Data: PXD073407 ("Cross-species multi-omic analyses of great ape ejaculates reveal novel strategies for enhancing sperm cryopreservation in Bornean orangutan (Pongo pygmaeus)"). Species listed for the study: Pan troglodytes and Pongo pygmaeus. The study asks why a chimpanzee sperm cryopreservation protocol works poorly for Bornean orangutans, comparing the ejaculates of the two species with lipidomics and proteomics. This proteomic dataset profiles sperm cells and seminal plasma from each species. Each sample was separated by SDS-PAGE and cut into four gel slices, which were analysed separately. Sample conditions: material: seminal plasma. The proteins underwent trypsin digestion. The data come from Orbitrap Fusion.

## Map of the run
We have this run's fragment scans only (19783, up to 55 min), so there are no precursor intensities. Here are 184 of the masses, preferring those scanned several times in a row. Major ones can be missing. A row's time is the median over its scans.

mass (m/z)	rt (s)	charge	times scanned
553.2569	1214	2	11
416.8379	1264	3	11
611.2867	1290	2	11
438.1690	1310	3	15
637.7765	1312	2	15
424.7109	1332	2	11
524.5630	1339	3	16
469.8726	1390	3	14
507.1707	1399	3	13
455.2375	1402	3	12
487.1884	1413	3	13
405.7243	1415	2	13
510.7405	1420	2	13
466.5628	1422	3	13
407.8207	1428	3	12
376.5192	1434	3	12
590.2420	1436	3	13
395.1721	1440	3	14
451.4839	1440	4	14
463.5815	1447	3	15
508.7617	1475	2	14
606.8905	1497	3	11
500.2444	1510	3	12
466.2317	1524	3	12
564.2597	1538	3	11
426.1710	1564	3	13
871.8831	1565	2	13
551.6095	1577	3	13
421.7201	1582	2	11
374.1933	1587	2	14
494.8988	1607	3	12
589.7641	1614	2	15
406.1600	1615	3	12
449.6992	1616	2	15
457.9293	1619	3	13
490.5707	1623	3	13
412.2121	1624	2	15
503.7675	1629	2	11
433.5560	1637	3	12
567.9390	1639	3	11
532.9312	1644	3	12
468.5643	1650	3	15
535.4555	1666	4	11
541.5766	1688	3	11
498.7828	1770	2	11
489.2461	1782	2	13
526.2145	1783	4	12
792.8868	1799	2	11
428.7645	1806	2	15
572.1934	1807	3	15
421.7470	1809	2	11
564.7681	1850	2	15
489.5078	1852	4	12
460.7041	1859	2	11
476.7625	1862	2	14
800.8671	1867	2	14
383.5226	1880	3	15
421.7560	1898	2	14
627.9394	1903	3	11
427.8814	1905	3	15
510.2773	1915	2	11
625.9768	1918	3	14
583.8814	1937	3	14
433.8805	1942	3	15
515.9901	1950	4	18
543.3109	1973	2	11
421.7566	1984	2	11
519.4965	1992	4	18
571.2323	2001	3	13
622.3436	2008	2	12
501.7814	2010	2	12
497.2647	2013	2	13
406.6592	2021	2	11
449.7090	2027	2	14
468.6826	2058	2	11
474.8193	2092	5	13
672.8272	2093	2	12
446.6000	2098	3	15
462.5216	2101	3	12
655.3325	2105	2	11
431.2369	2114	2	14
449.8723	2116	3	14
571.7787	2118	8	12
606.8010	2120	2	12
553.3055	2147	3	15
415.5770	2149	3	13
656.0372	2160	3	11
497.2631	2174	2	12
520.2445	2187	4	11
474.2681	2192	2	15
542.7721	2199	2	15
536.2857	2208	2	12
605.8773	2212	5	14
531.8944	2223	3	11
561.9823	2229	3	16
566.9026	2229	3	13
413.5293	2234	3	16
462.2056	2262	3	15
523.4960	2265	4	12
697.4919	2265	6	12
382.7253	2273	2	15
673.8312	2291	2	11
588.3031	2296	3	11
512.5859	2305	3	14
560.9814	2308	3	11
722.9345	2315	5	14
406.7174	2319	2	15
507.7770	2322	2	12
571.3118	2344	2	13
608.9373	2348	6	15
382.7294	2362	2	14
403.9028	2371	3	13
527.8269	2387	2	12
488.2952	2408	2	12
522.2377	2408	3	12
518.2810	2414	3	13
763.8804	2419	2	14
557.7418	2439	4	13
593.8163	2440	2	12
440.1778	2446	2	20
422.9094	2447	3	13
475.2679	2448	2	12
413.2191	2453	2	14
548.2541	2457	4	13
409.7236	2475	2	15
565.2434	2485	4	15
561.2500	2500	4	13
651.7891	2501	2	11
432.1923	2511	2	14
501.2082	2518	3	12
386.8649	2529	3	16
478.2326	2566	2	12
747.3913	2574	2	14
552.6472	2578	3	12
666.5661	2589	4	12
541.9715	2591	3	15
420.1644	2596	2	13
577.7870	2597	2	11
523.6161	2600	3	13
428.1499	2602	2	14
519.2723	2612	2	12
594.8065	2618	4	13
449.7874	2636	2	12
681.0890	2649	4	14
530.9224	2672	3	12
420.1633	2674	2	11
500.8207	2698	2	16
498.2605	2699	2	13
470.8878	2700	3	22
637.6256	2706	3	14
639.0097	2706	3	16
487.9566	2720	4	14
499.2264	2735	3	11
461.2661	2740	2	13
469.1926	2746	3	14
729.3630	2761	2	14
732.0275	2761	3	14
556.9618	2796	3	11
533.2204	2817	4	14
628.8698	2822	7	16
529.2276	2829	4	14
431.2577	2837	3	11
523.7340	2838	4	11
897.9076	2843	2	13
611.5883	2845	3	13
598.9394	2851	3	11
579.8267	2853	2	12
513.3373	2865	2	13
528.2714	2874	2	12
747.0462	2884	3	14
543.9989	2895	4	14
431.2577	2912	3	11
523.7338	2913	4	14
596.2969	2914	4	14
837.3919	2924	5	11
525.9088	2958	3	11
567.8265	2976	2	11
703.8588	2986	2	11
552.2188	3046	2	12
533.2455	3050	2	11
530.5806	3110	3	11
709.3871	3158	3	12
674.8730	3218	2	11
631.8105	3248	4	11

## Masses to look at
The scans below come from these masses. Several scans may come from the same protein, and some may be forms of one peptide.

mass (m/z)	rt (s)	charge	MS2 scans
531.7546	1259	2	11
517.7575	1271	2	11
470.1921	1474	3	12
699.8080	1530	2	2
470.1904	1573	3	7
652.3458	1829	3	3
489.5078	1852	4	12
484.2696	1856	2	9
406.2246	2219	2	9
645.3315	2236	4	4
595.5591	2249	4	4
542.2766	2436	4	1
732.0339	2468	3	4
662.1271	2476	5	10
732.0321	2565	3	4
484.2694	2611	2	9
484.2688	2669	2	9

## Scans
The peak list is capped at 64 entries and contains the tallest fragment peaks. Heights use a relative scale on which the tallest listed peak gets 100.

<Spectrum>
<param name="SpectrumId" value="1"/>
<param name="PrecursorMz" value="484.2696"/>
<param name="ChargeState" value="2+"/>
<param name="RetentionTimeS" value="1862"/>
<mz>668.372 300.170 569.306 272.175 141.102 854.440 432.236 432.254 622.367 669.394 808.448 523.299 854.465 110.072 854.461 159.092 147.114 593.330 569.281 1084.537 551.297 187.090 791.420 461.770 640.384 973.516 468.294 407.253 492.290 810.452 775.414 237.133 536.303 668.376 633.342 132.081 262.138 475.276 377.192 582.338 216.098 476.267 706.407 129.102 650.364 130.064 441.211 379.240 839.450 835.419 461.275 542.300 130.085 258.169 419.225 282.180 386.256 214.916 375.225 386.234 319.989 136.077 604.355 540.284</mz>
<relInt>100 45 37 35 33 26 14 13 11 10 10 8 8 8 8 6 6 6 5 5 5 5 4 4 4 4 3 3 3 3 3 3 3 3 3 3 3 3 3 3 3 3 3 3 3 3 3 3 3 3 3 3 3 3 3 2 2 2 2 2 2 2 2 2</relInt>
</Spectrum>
Peak identities:
mz,ion
147.114,y1
262.138,y2
375.225,y3
569.306,y5
668.372,y6
854.461,y7
300.170,b2
536.303,b4
593.330,b5
706.407,b6
129.102,y1-H2O
130.085,y1-NH3
551.297,y5-H2O
650.364,y6-H2O
419.225,y7-NH3++
272.175,a2
475.276,precursor-H2O++
110.072,imm H
159.092,imm W
Top hit: LWVHGLS(fo)K [probable, 90%]

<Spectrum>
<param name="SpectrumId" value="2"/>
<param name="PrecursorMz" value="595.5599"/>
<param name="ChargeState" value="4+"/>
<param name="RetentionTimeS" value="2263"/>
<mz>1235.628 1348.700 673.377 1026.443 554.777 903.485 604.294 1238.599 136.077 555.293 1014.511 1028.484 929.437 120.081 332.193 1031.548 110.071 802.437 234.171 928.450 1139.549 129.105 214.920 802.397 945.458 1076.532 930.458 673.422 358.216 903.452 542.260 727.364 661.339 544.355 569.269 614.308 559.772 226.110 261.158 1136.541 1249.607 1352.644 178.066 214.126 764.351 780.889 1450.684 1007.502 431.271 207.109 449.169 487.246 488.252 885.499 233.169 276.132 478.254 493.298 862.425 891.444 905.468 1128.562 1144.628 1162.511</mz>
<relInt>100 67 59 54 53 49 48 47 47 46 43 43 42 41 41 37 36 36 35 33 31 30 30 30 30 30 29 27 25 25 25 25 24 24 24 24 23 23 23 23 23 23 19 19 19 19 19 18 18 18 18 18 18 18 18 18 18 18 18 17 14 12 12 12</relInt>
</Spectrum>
Peak identities:
mz,ion
261.158,y2
332.193,y3
431.271,y4
544.355,y5
673.377,y6
802.437,y7
903.485,y8
1031.548,y9
1144.628,y10
214.126,b2
487.246,b10++
1136.541,b11
1235.628,b12
1348.700,b13
129.105,y1-H2O
1014.511,y9-NH3
559.772,b11-H2O++
780.889,b15-NH3++
136.077,imm Y
Top hit: GRKQGGSQSSYVLQTEELVANK [confident, 99%]

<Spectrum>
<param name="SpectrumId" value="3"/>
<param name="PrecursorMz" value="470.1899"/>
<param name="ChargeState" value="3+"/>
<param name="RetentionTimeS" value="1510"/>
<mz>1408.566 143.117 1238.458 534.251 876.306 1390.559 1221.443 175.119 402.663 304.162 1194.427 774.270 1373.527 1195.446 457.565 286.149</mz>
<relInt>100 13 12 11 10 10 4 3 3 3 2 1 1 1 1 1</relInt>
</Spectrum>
Peak identities:
mz,ion
175.119,y1
304.162,y2
1238.458,y10
286.149,y2-H2O
1221.443,y10-NH3
143.117,a2
1408.566,precursor
Top hit: GISSQYSNTEER and a calcium ion in place of two protons (+37.947 Da), position not fixed by the fragments [possible, 40%]

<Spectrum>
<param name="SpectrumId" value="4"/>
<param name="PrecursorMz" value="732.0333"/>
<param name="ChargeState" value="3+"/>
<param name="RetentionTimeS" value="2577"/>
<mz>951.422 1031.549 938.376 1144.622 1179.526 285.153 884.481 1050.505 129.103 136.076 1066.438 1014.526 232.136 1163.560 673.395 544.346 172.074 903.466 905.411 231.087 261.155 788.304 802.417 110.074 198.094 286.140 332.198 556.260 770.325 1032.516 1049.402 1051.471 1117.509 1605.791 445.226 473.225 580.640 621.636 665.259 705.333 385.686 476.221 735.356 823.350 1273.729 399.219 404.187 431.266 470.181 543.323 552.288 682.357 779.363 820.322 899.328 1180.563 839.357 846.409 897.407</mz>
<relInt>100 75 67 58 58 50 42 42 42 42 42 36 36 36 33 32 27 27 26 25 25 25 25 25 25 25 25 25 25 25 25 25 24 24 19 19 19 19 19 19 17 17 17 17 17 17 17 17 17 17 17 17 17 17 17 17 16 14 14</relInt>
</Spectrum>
Peak identities:
mz,ion
261.155,y2
332.198,y3
431.266,y4
544.346,y5
673.395,y6
802.417,y7
903.466,y8
1031.549,y9
1144.622,y10
951.422,b9
476.221,b9++
1050.505,b10
1163.560,b11
129.103,y1-H2O
1014.526,y9-NH3
473.225,int TEEL
136.076,imm Y
Top hit: KQGGSQSS(fo)YVLQTEELVANK [unlikely, 30%]; else KQGGSQS(fo)SYVLQTEELVANK [unlikely, 30%]; else KQGGS(fo)QSSYVLQTEELVANK [unlikely, 25%]

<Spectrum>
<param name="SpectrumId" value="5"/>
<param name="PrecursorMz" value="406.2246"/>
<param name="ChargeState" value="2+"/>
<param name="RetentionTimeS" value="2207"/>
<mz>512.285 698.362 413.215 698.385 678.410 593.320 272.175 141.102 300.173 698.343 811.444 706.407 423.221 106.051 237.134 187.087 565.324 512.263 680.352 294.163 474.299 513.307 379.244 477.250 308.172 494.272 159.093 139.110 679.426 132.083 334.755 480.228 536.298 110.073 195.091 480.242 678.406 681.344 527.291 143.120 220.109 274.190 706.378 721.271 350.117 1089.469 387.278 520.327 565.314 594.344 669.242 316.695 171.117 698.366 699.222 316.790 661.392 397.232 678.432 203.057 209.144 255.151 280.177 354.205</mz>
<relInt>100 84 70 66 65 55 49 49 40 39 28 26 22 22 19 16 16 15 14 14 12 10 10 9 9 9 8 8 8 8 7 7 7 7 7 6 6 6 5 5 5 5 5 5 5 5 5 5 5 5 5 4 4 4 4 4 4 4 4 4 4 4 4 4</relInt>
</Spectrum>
Relative to scan 1, this peptide measures about 156.09 Da lighter. The peaks in common include scan 1's b2, b4, b5 and b6. Shifted by that mass: scan 1's y2 to 106.051 (y1 here), y5 to 413.215 (y4 here), y6 to 512.285 (y5 here), y7 to 698.362 (y6 here).
Peak identities:
mz,ion
106.051,y1
413.215,y4
512.285,y5
698.362,y6
300.173,b2
536.298,b4
593.320,b5
706.407,b6
494.272,y5-H2O
680.352,y6-H2O
272.175,a2
565.324,a5
678.410,a6
811.444,precursor
237.134,int VH
308.172,int HGL
110.073,imm H
159.093,imm W
Top hit: LWVHGLS [confident, 99%]

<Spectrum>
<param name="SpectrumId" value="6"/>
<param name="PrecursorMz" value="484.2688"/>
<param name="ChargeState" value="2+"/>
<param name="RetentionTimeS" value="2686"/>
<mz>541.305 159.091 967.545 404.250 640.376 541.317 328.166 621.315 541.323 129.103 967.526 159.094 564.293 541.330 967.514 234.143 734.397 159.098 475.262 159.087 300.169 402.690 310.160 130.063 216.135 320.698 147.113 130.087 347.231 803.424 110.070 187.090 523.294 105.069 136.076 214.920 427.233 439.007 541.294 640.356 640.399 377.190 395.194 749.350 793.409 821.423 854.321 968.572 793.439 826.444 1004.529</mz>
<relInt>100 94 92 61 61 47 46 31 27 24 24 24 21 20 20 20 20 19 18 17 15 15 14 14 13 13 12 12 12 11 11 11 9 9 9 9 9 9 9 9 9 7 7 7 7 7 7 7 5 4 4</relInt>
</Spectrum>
Peak identities:
mz,ion
147.113,y1
234.143,y2
347.231,y3
404.250,y4
541.305,y5
640.376,y6
826.444,y7
328.166,b2
427.233,b3
564.293,b4
621.315,b5
734.397,b6
821.423,b7
129.103,y1-H2O
130.087,y1-NH3
216.135,y2-H2O
523.294,y5-H2O
803.424,b7-H2O
300.169,a2
793.439,a7
475.262,precursor-H2O++
110.070,imm H
159.091,imm W
Top hit: (fo)-LWVHGLSK [probable, 85%]

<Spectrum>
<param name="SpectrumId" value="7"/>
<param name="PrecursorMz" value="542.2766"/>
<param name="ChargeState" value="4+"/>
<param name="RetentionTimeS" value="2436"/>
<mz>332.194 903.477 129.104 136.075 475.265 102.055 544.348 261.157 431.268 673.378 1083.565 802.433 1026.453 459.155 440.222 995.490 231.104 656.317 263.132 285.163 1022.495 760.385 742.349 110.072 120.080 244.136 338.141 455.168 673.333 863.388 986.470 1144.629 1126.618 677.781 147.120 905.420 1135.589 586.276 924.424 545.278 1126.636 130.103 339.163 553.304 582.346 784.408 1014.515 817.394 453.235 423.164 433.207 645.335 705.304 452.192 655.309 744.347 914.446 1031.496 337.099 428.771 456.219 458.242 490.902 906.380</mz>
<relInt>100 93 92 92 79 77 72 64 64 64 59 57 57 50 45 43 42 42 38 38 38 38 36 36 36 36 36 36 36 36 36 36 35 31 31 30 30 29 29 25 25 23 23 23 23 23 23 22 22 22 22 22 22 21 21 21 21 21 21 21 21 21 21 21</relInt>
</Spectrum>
Compared with scan 2, this peptide measures about 213.13 Da lighter. Shared peaks include scan 2's y2, y3, y4, y5, y6, y7, y8 and y10. Shifted by that mass: scan 2's b12 to 1022.495 (b10 here), b13 to 1135.589 (b11 here).
Peak identities:
mz,ion
261.157,y2
332.194,y3
431.268,y4
544.348,y5
673.378,y6
802.433,y7
903.477,y8
1144.629,y10
458.242,b5
673.333,b7
1022.495,b10
1135.589,b11
129.104,y1-H2O
784.408,y7-H2O
1014.515,y9-NH3
1126.618,y10-H2O
120.080,b2-H2O++
440.222,b5-H2O
655.309,b7-H2O
742.349,b8-H2O
905.420,b9-H2O
906.380,b9-NH3
645.335,a7
1083.565,precursor++
102.055,imm E
136.075,imm Y
Top hit: KQGGSQSSYVLQTEELVANK [confident, 99%]

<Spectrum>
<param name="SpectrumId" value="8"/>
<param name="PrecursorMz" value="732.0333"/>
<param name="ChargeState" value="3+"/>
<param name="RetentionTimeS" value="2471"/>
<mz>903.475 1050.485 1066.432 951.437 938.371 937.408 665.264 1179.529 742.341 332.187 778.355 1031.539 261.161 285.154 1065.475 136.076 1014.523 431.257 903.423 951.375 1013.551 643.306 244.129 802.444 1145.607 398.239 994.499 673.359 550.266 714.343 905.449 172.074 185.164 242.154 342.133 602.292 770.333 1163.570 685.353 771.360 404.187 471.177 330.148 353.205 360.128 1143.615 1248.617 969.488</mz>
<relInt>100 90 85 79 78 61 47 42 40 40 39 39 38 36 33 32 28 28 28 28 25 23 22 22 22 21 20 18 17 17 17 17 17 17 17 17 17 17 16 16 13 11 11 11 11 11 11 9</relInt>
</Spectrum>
Peak identities:
mz,ion
261.161,y2
332.187,y3
431.257,y4
802.444,y7
903.475,y8
1031.539,y9
969.488,y18++
1050.485,b10
1163.570,b11
244.129,y2-NH3
1014.523,y9-NH3
770.333,b8-H2O
285.154,int VAN
398.239,int LVAN
136.076,imm Y
Top hit: KQGGSQSS(fo)YVLQTEELVANK [unlikely, 10%]; else KQGGSQS(fo)SYVLQTEELVANK [unlikely, 10%]; else KQGGS(fo)QSSYVLQTEELVANK [unlikely, 10%]

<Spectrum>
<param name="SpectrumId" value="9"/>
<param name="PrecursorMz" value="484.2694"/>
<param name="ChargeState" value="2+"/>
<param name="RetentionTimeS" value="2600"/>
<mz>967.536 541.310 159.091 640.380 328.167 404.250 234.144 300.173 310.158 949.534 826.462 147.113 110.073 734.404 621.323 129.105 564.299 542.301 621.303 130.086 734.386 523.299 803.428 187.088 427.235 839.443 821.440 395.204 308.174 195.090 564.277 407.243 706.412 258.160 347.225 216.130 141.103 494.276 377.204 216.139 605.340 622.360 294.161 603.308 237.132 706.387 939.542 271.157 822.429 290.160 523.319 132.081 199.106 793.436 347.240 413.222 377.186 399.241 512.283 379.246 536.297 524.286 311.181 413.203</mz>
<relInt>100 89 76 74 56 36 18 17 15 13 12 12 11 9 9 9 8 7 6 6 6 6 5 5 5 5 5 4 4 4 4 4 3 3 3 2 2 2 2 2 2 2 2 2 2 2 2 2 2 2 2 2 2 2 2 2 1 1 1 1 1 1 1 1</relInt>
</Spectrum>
Same precursor as scan 6. The peaks in common include that scan's b7, y1, y2, y3, y4, y5, y6 and y7.
Peak identities:
mz,ion
147.113,y1
234.144,y2
347.225,y3
404.250,y4
541.310,y5
271.157,y5++
640.380,y6
826.462,y7
328.167,b2
427.235,b3
564.299,b4
621.323,b5
734.404,b6
821.440,b7
130.086,y1-NH3
523.299,y5-H2O
524.286,y5-NH3
622.360,y6-H2O
310.158,b2-H2O
603.308,b5-H2O
803.428,b7-H2O
300.173,a2
399.241,a3
536.297,a4
793.436,a7
967.536,precursor
195.090,int HG
308.174,int HGL
395.204,int HGLS
407.243,int VHGL
110.073,imm H
159.091,imm W
Top hit: (fo)-LWVHGLSK [probable, 90%]

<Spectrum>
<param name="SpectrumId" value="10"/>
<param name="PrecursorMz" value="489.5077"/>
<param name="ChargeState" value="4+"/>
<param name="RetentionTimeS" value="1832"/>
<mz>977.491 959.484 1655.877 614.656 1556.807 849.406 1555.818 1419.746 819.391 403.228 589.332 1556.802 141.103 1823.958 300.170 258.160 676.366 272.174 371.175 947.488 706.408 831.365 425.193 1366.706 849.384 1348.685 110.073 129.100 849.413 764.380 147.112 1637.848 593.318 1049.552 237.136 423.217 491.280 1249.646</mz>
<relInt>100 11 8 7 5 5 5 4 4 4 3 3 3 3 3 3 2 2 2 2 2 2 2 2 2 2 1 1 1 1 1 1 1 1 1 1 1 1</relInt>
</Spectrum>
Against scan 5, the neutral mass is about 1143.57 Da heavier. Shared peaks include that scan's b2, b5 and b6. Moved by the same mass: scan 5's y1 to 1249.646 (y12 here), y4 to 1556.802 (y15 here), y5 to 1655.877 (y16 here).
Peak identities:
mz,ion
147.112,y1
403.228,y4
589.332,y6
676.366,y7
1249.646,y12
1419.746,y14
1556.802,y15
1655.877,y16
614.656,y17+++
300.170,b2
593.318,b5
706.408,b6
1366.706,b12
1637.848,y16-H2O
1823.958,y17-H2O
1348.685,b12-H2O
272.174,a2
423.217,int WVH
110.073,imm H
Top hit: LWVHGLSKEQTSVSGAQK [probable, 90%]

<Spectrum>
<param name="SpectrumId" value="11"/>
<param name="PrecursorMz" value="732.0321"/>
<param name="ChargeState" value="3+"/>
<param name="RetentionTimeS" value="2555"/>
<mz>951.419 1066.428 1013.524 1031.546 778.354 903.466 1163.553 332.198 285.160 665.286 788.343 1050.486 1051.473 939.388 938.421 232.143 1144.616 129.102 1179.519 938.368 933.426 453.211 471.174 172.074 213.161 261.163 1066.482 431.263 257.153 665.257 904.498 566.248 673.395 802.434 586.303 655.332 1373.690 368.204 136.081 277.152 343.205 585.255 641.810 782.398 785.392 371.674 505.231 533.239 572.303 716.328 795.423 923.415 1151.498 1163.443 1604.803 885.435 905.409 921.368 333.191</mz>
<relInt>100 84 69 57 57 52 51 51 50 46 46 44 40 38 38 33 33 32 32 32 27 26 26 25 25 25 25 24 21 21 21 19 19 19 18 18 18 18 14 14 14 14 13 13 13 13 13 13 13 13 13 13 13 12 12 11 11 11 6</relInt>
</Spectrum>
Peak identities:
mz,ion
332.198,y3
431.263,y4
673.395,y6
802.434,y7
903.466,y8
1031.546,y9
1144.616,y10
586.303,b6
788.343,b8
951.419,b9
1050.486,b10
1163.553,b11
129.102,y1-H2O
785.392,y7-NH3
1013.524,y9-H2O
Top hit: KQGGSQSS(fo)YVLQTEELVANK [possible, 40%]; else KQGGSQS(fo)SYVLQTEELVANK [possible, 40%]; else KQGGS(fo)QSSYVLQTEELVANK [unlikely, 10%]

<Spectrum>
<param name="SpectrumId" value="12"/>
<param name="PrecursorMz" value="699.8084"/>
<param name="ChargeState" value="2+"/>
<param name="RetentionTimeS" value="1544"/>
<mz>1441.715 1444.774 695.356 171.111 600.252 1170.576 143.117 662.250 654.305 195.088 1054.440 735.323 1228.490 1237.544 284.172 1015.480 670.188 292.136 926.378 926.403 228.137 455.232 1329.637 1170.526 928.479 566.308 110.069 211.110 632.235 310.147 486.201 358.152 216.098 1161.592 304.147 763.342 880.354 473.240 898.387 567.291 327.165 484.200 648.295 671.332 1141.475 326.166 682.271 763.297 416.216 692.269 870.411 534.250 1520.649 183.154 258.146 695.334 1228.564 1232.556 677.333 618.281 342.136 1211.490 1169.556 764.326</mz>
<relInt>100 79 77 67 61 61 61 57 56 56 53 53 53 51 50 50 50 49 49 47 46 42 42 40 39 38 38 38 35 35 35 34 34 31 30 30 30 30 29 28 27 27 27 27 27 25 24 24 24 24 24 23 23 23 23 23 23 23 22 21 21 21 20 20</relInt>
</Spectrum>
Peak identities: none
Top hit: unidentified

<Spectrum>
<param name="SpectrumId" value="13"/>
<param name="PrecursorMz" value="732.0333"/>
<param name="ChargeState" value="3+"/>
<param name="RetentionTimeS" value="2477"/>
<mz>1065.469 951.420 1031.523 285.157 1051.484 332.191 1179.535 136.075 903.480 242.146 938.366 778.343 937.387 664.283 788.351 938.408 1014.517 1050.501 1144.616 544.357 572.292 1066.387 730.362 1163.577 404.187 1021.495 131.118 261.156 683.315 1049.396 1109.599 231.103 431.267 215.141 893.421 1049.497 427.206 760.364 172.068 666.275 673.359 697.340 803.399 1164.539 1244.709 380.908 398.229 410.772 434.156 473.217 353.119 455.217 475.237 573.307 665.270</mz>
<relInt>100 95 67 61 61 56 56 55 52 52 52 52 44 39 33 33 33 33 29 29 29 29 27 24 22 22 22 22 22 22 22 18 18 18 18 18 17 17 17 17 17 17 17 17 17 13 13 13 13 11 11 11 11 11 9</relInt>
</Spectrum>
Peak identities:
mz,ion
261.156,y2
332.191,y3
431.267,y4
903.480,y8
1031.523,y9
1144.616,y10
788.351,b8
951.420,b9
1050.501,b10
1163.577,b11
1014.517,y9-NH3
683.315,b7-H2O
760.364,a8
285.157,int VAN
136.075,imm Y
Top hit: KQGGSQS(fo)SYVLQTEELVANK [unlikely, 15%]; else KQGGS(fo)QSSYVLQTEELVANK [unlikely, 15%]; else (fo)-KQGGSQSSYVLQTEELVANK [unlikely, 5%]

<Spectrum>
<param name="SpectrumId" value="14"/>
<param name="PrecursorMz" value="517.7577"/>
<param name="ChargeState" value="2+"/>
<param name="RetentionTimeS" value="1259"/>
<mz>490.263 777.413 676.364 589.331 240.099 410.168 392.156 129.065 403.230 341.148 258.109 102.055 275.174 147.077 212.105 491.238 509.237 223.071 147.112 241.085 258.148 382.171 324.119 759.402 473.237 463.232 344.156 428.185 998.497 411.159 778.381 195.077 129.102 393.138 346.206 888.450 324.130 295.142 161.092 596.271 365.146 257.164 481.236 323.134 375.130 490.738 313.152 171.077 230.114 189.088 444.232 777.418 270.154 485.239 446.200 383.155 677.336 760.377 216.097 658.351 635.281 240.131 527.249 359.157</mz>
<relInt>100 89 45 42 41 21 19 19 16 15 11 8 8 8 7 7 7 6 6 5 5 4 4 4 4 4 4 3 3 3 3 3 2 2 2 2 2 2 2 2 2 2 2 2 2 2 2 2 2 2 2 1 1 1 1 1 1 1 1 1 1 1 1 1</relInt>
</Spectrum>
Compared with scan 10, the neutral mass is about 920.50 Da lighter. Shared peaks include scan 10's y1, y4, y6 and y7.
Peak identities:
mz,ion
147.112,y1
275.174,y2
346.206,y3
403.230,y4
490.263,y5
589.331,y6
676.364,y7
777.413,y8
258.109,b2
359.157,b3
129.102,y1-H2O
257.164,y2-H2O
258.148,y2-NH3
473.237,y5-NH3
658.351,y7-H2O
759.402,y8-H2O
888.450,y9-NH3
444.232,y9-H2O++
240.099,b2-H2O
241.085,b2-NH3
341.148,b3-H2O
527.249,b5-H2O
102.055,a1
230.114,a2
129.065,int GA
161.092,int TS-CO
171.077,int TS-H2O
189.088,int TS
216.097,int SGA
344.156,int SGAQ
Top hit: EQTSVSGAQK [confident, 99%]

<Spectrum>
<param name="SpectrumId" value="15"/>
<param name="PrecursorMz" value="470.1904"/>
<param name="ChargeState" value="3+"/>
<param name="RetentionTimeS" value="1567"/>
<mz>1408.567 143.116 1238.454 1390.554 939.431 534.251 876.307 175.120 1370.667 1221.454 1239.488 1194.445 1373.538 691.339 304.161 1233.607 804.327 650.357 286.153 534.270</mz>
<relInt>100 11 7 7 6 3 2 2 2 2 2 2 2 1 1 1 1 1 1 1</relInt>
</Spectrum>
Peak identities:
mz,ion
175.120,y1
304.161,y2
1238.454,y10
286.153,y2-H2O
1221.454,y10-NH3
143.116,a2
1408.567,precursor
Top hit: GISSQYSNTEER with a calcium ion in place of two protons (+37.947 Da) (unlocalised) [possible, 40%]

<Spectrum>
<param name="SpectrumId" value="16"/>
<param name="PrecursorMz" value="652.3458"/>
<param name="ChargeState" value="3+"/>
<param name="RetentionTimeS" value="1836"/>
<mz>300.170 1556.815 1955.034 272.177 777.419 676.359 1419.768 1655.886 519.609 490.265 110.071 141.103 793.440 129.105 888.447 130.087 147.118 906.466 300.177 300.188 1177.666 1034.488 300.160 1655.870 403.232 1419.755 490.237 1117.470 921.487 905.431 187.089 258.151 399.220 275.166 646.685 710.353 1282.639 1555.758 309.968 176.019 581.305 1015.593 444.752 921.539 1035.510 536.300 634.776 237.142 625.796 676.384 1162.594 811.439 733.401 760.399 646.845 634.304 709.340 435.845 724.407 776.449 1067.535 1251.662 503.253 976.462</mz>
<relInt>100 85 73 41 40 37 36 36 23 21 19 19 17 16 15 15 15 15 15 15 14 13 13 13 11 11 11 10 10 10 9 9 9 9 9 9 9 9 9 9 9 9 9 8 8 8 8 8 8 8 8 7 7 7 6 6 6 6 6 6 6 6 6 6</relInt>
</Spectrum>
The same neutral mass as scan 10, in a different charge state and at about the same time. The peaks in common include that scan's b2, y4, y7, y14, y15 and y16.
Peak identities:
mz,ion
275.166,y2
403.232,y4
490.265,y5
676.359,y7
777.419,y8
1162.594,y11
1419.755,y14
1556.815,y15
519.609,y15+++
1655.870,y16
921.487,y17++
300.170,b2
536.300,b4
793.440,b7
921.539,b8
733.401,b13++
130.087,y1-NH3
258.151,y2-NH3
760.399,y8-NH3
888.447,y9-NH3
581.305,b10-NH3++
272.177,a2
646.685,precursor-NH3+++
1955.034,precursor
110.071,imm H
Top hit: LWVHGLSKEQTSVSGAQK [confident, 99%]

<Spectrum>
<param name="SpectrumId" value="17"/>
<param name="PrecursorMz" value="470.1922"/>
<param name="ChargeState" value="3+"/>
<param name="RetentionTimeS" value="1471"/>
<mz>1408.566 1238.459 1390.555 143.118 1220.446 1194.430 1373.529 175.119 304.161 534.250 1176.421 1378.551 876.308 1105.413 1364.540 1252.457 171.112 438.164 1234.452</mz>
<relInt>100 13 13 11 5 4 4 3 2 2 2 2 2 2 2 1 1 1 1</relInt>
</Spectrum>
Peak identities:
mz,ion
175.119,y1
304.161,y2
1238.459,y10
171.112,b2
1105.413,b10
1234.452,b11
1220.446,y10-H2O
143.118,a2
1408.566,precursor
Top hit: GISSQYSNTEER and a potassium ion in place of a proton (+37.956 Da), position not fixed by the fragments [unlikely, 35%]

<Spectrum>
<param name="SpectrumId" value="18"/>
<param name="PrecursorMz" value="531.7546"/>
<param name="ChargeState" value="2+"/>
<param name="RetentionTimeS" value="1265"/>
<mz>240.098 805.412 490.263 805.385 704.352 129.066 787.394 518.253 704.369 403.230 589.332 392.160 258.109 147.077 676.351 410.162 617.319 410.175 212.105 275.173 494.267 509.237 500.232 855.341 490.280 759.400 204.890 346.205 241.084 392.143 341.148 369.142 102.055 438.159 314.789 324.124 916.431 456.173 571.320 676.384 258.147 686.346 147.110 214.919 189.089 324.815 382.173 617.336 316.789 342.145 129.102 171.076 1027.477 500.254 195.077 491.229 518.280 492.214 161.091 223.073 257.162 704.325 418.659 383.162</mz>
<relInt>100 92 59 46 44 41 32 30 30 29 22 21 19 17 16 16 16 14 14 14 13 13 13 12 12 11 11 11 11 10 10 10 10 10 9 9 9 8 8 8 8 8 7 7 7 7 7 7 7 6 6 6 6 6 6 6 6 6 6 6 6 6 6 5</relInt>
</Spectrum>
Compared with scan 14, this peptide measures about 27.99 Da heavier. The peaks in common include that scan's b2, y1, y2, y3, y4, y5 and y6. Moved by the same mass: that scan's y7 to 704.352, y8 to 805.412.
Peak identities:
mz,ion
147.110,y1
275.173,y2
346.205,y3
403.230,y4
490.263,y5
589.332,y6
704.352,y7
805.412,y8
258.109,b2
129.102,y1-H2O
257.162,y2-H2O
258.147,y2-NH3
571.320,y6-H2O
686.346,y7-H2O
787.394,y8-H2O
916.431,y9-NH3
240.098,b2-H2O
241.084,b2-NH3
341.148,b3-H2O
456.173,b4-H2O
102.055,a1
129.066,int GA
Top hit: EQTS(fo)VSGAQK [probable, 85%]; else EQT(fo)SVSGAQK [unlikely, 5%]

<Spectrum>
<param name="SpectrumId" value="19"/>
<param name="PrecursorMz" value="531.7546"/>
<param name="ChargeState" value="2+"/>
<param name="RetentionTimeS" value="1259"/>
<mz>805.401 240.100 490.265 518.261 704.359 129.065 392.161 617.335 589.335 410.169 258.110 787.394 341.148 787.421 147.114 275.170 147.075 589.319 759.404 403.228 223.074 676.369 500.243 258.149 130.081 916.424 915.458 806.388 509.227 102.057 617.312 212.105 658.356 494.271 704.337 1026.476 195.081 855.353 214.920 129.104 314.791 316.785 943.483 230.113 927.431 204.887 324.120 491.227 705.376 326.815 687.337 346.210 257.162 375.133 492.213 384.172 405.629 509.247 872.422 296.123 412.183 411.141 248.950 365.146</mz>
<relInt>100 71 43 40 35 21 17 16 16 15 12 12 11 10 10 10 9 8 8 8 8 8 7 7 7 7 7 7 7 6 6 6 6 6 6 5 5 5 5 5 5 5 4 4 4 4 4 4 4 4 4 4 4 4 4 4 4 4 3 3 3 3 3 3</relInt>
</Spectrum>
Peak identities:
mz,ion
147.114,y1
275.170,y2
346.210,y3
403.228,y4
518.261,y5
617.335,y6
704.359,y7
805.401,y8
258.110,b2
129.104,y1-H2O
257.162,y2-H2O
258.149,y2-NH3
500.243,y5-H2O
687.337,y7-NH3
787.394,y8-H2O
915.458,y9-H2O
916.424,y9-NH3
240.100,b2-H2O
341.148,b3-H2O
102.057,a1
230.113,a2
129.065,int GA
Top hit: EQTSVS(fo)GAQK [possible, 45%]; else EQTS(fo)VSGAQK [possible, 45%]

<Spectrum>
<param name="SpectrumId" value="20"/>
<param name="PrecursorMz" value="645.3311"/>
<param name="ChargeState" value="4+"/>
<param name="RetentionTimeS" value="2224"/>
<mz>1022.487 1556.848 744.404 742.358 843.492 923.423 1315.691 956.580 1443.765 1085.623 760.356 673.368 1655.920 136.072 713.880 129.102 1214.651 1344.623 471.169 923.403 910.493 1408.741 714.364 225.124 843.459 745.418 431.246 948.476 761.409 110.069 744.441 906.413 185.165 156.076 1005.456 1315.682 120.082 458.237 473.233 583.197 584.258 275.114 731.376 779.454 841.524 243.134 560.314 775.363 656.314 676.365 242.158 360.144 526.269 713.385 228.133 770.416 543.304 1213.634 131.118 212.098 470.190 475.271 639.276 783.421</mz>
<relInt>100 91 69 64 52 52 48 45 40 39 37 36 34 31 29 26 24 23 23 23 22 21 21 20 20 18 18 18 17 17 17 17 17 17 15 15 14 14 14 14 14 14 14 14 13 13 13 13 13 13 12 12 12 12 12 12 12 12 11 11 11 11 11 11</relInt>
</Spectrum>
Against scan 7, this peptide measures about 412.22 Da heavier. The peaks in common include scan 7's b5 and b10. Shifted by that mass: that scan's y2 to 673.368 (y5 here), y3 to 744.404 (y6 here), y4 to 843.492 (y7 here), y5 to 956.580 (y8 here), y7 to 1214.651 (y10 here).
Peak identities:
mz,ion
673.368,y5
744.404,y6
843.492,y7
956.580,y8
1085.623,y9
543.304,y9++
1214.651,y10
1315.691,y11
1443.765,y12
1556.848,y13
1655.920,y14
458.237,b5
760.356,b8
923.423,b9
1022.487,b10
713.385,y12-H2O++
713.880,y12-NH3++
770.416,y13-NH3++
742.358,b8-H2O
906.413,b9-NH3
1005.456,b10-NH3
225.124,int EL-H2O
243.134,int EL
Top hit: KQGGSQSSYVLQTEELVANKQQR [confident, 99%]

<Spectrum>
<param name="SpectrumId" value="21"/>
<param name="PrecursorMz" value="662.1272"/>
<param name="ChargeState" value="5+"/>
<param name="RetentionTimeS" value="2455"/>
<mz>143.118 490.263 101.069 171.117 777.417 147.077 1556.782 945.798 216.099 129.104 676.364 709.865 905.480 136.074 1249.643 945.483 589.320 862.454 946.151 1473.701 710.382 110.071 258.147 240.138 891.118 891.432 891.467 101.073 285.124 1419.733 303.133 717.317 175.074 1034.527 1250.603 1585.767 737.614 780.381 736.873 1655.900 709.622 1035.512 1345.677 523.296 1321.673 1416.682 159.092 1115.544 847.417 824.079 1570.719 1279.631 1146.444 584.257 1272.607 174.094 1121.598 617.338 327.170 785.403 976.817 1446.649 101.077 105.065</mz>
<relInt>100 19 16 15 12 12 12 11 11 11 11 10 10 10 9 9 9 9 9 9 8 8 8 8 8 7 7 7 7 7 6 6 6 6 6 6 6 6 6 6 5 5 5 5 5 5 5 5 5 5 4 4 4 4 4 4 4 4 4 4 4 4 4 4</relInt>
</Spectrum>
Against scan 16, this peptide measures about 1351.58 Da heavier. Recurring here: that scan's y5, y7, y8, y14, y15 and y16.
Peak identities:
mz,ion
490.263,y5
589.320,y6
676.364,y7
777.417,y8
905.480,y9
1034.527,y10
1249.643,y12
1419.733,y14
710.382,y14++
1556.782,y15
1655.900,y16
824.079,y22+++
891.118,y24+++
945.483,y25+++
258.147,b3
129.104,y1-H2O
1345.677,y13-NH3
240.138,b3-H2O
327.170,b4-H2O
143.118,a2
216.099,int SQ
303.133,int SSQ
110.071,imm H
136.074,imm Y
159.092,imm W
Top hit: GISSQYSNTEERLWVHGLSKEQTSVSGAQK [probable, 90%]

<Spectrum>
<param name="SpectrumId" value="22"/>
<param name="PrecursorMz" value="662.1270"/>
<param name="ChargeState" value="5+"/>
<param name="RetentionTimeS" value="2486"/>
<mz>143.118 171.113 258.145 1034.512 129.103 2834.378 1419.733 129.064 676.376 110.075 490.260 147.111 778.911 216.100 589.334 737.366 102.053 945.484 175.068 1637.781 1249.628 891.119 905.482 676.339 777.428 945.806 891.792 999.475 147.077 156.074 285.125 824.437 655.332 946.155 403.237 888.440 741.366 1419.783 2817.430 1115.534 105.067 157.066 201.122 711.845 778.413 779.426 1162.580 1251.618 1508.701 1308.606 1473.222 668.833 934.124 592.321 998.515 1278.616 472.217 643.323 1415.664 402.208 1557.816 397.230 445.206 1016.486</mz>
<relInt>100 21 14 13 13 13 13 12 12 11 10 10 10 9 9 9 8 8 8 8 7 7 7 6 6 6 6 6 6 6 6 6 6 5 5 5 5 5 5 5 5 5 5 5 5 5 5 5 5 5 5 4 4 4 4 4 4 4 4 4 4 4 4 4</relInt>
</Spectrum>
Same precursor as scan 21. Shared peaks include scan 21's y6, y7, y9, y10, y12, y14, y24+++ and y25+++.
Peak identities:
mz,ion
147.111,y1
403.237,y4
490.260,y5
589.334,y6
676.376,y7
905.482,y9
1034.512,y10
1249.628,y12
1419.733,y14
778.911,y15++
891.119,y24+++
2834.378,y25
945.484,y25+++
171.113,b2
258.145,b3
2817.430,b25
129.103,y1-H2O
888.440,y9-NH3
1016.486,y10-H2O
1473.222,y26-NH3++
143.118,a2
201.122,int IS
216.100,int SQ
Top hit: GISSQYSNTEERLWVHGLSKEQTSVSGAQK [probable, 90%]

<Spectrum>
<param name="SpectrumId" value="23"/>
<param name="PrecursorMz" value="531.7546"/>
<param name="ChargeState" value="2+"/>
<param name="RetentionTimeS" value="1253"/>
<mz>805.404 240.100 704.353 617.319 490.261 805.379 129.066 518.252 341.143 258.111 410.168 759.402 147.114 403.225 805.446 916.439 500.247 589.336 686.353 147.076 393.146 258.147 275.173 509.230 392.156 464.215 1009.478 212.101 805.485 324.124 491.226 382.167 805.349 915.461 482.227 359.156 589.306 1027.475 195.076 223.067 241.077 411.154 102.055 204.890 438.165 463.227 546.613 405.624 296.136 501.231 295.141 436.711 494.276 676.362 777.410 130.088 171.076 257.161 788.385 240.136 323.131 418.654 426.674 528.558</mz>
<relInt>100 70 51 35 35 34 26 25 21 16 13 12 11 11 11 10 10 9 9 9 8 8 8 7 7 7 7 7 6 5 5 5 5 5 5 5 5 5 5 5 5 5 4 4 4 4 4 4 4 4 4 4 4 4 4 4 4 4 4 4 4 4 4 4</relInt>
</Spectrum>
Same precursor as scan 18 and at about the same time. A modification may sit on another residue here, which would move the fragments between the two sites. The peaks in common include that scan's b2, y1, y2, y4, y7 and y8.
Peak identities:
mz,ion
147.114,y1
275.173,y2
403.225,y4
518.252,y5
617.319,y6
704.353,y7
805.404,y8
258.111,b2
359.156,b3
130.088,y1-NH3
257.161,y2-H2O
258.147,y2-NH3
500.247,y5-H2O
501.231,y5-NH3
686.353,y7-H2O
788.385,y8-NH3
915.461,y9-H2O
916.439,y9-NH3
240.100,b2-H2O
341.143,b3-H2O
102.055,a1
129.066,int GA
Top hit: EQTSVS(fo)GAQK [likely, 80%]; else EQTS(fo)VSGAQK [unlikely, 10%]

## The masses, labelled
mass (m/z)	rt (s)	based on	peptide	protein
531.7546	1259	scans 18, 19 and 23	EQTS(fo)VSGAQK (site uncertain)	SEMG1
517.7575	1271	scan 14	EQTSVSGAQK	SEMG1
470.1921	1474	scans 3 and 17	GISSQYSNTEER + a calcium ion in place of two protons (+37.947 Da) (site open) (only a guess)	SEMG1, if the peptide is right
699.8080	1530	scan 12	unlabelled	-
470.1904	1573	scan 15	GISSQYSNTEER with a calcium ion in place of two protons (+37.947 Da) (unlocalised) (only a guess)	SEMG1, if the peptide is right
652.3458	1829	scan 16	LWVHGLSKEQTSVSGAQK	SEMG1
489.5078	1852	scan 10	LWVHGLSKEQTSVSGAQK	SEMG1
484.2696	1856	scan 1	LWVHGLS(fo)K	SEMG1
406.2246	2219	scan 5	LWVHGLS	SEMG1
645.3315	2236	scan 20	KQGGSQSSYVLQTEELVANKQQR	SEMG1
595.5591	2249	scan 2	GRKQGGSQSSYVLQTEELVANK	SEMG1
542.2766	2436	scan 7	KQGGSQSSYVLQTEELVANK	SEMG1
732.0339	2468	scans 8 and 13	KQGGSQS(fo)SYVLQTEELVANK (only a guess)	SEMG1, if the peptide is right
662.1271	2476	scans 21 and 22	GISSQYSNTEERLWVHGLSKEQTSVSGAQK	SEMG1
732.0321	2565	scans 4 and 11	KQGGSQSS(fo)YVLQTEELVANK (site uncertain)	SEMG1
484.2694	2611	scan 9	(fo)-LWVHGLSK	SEMG1
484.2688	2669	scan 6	(fo)-LWVHGLSK	SEMG1

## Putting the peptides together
- Scans 1, 2, 4, 5, 6, 7, 9, 10, 11, 14, 16, 18, 19, 20, 21, 22 and 23: 8 peptides of Semenogelin I isoform a preproprotein (SEMG1, A4K2P2). These scans cover residues 154-208 of its 702 residues. Scans 3, 8, 13, 15 and 17 may belong here too.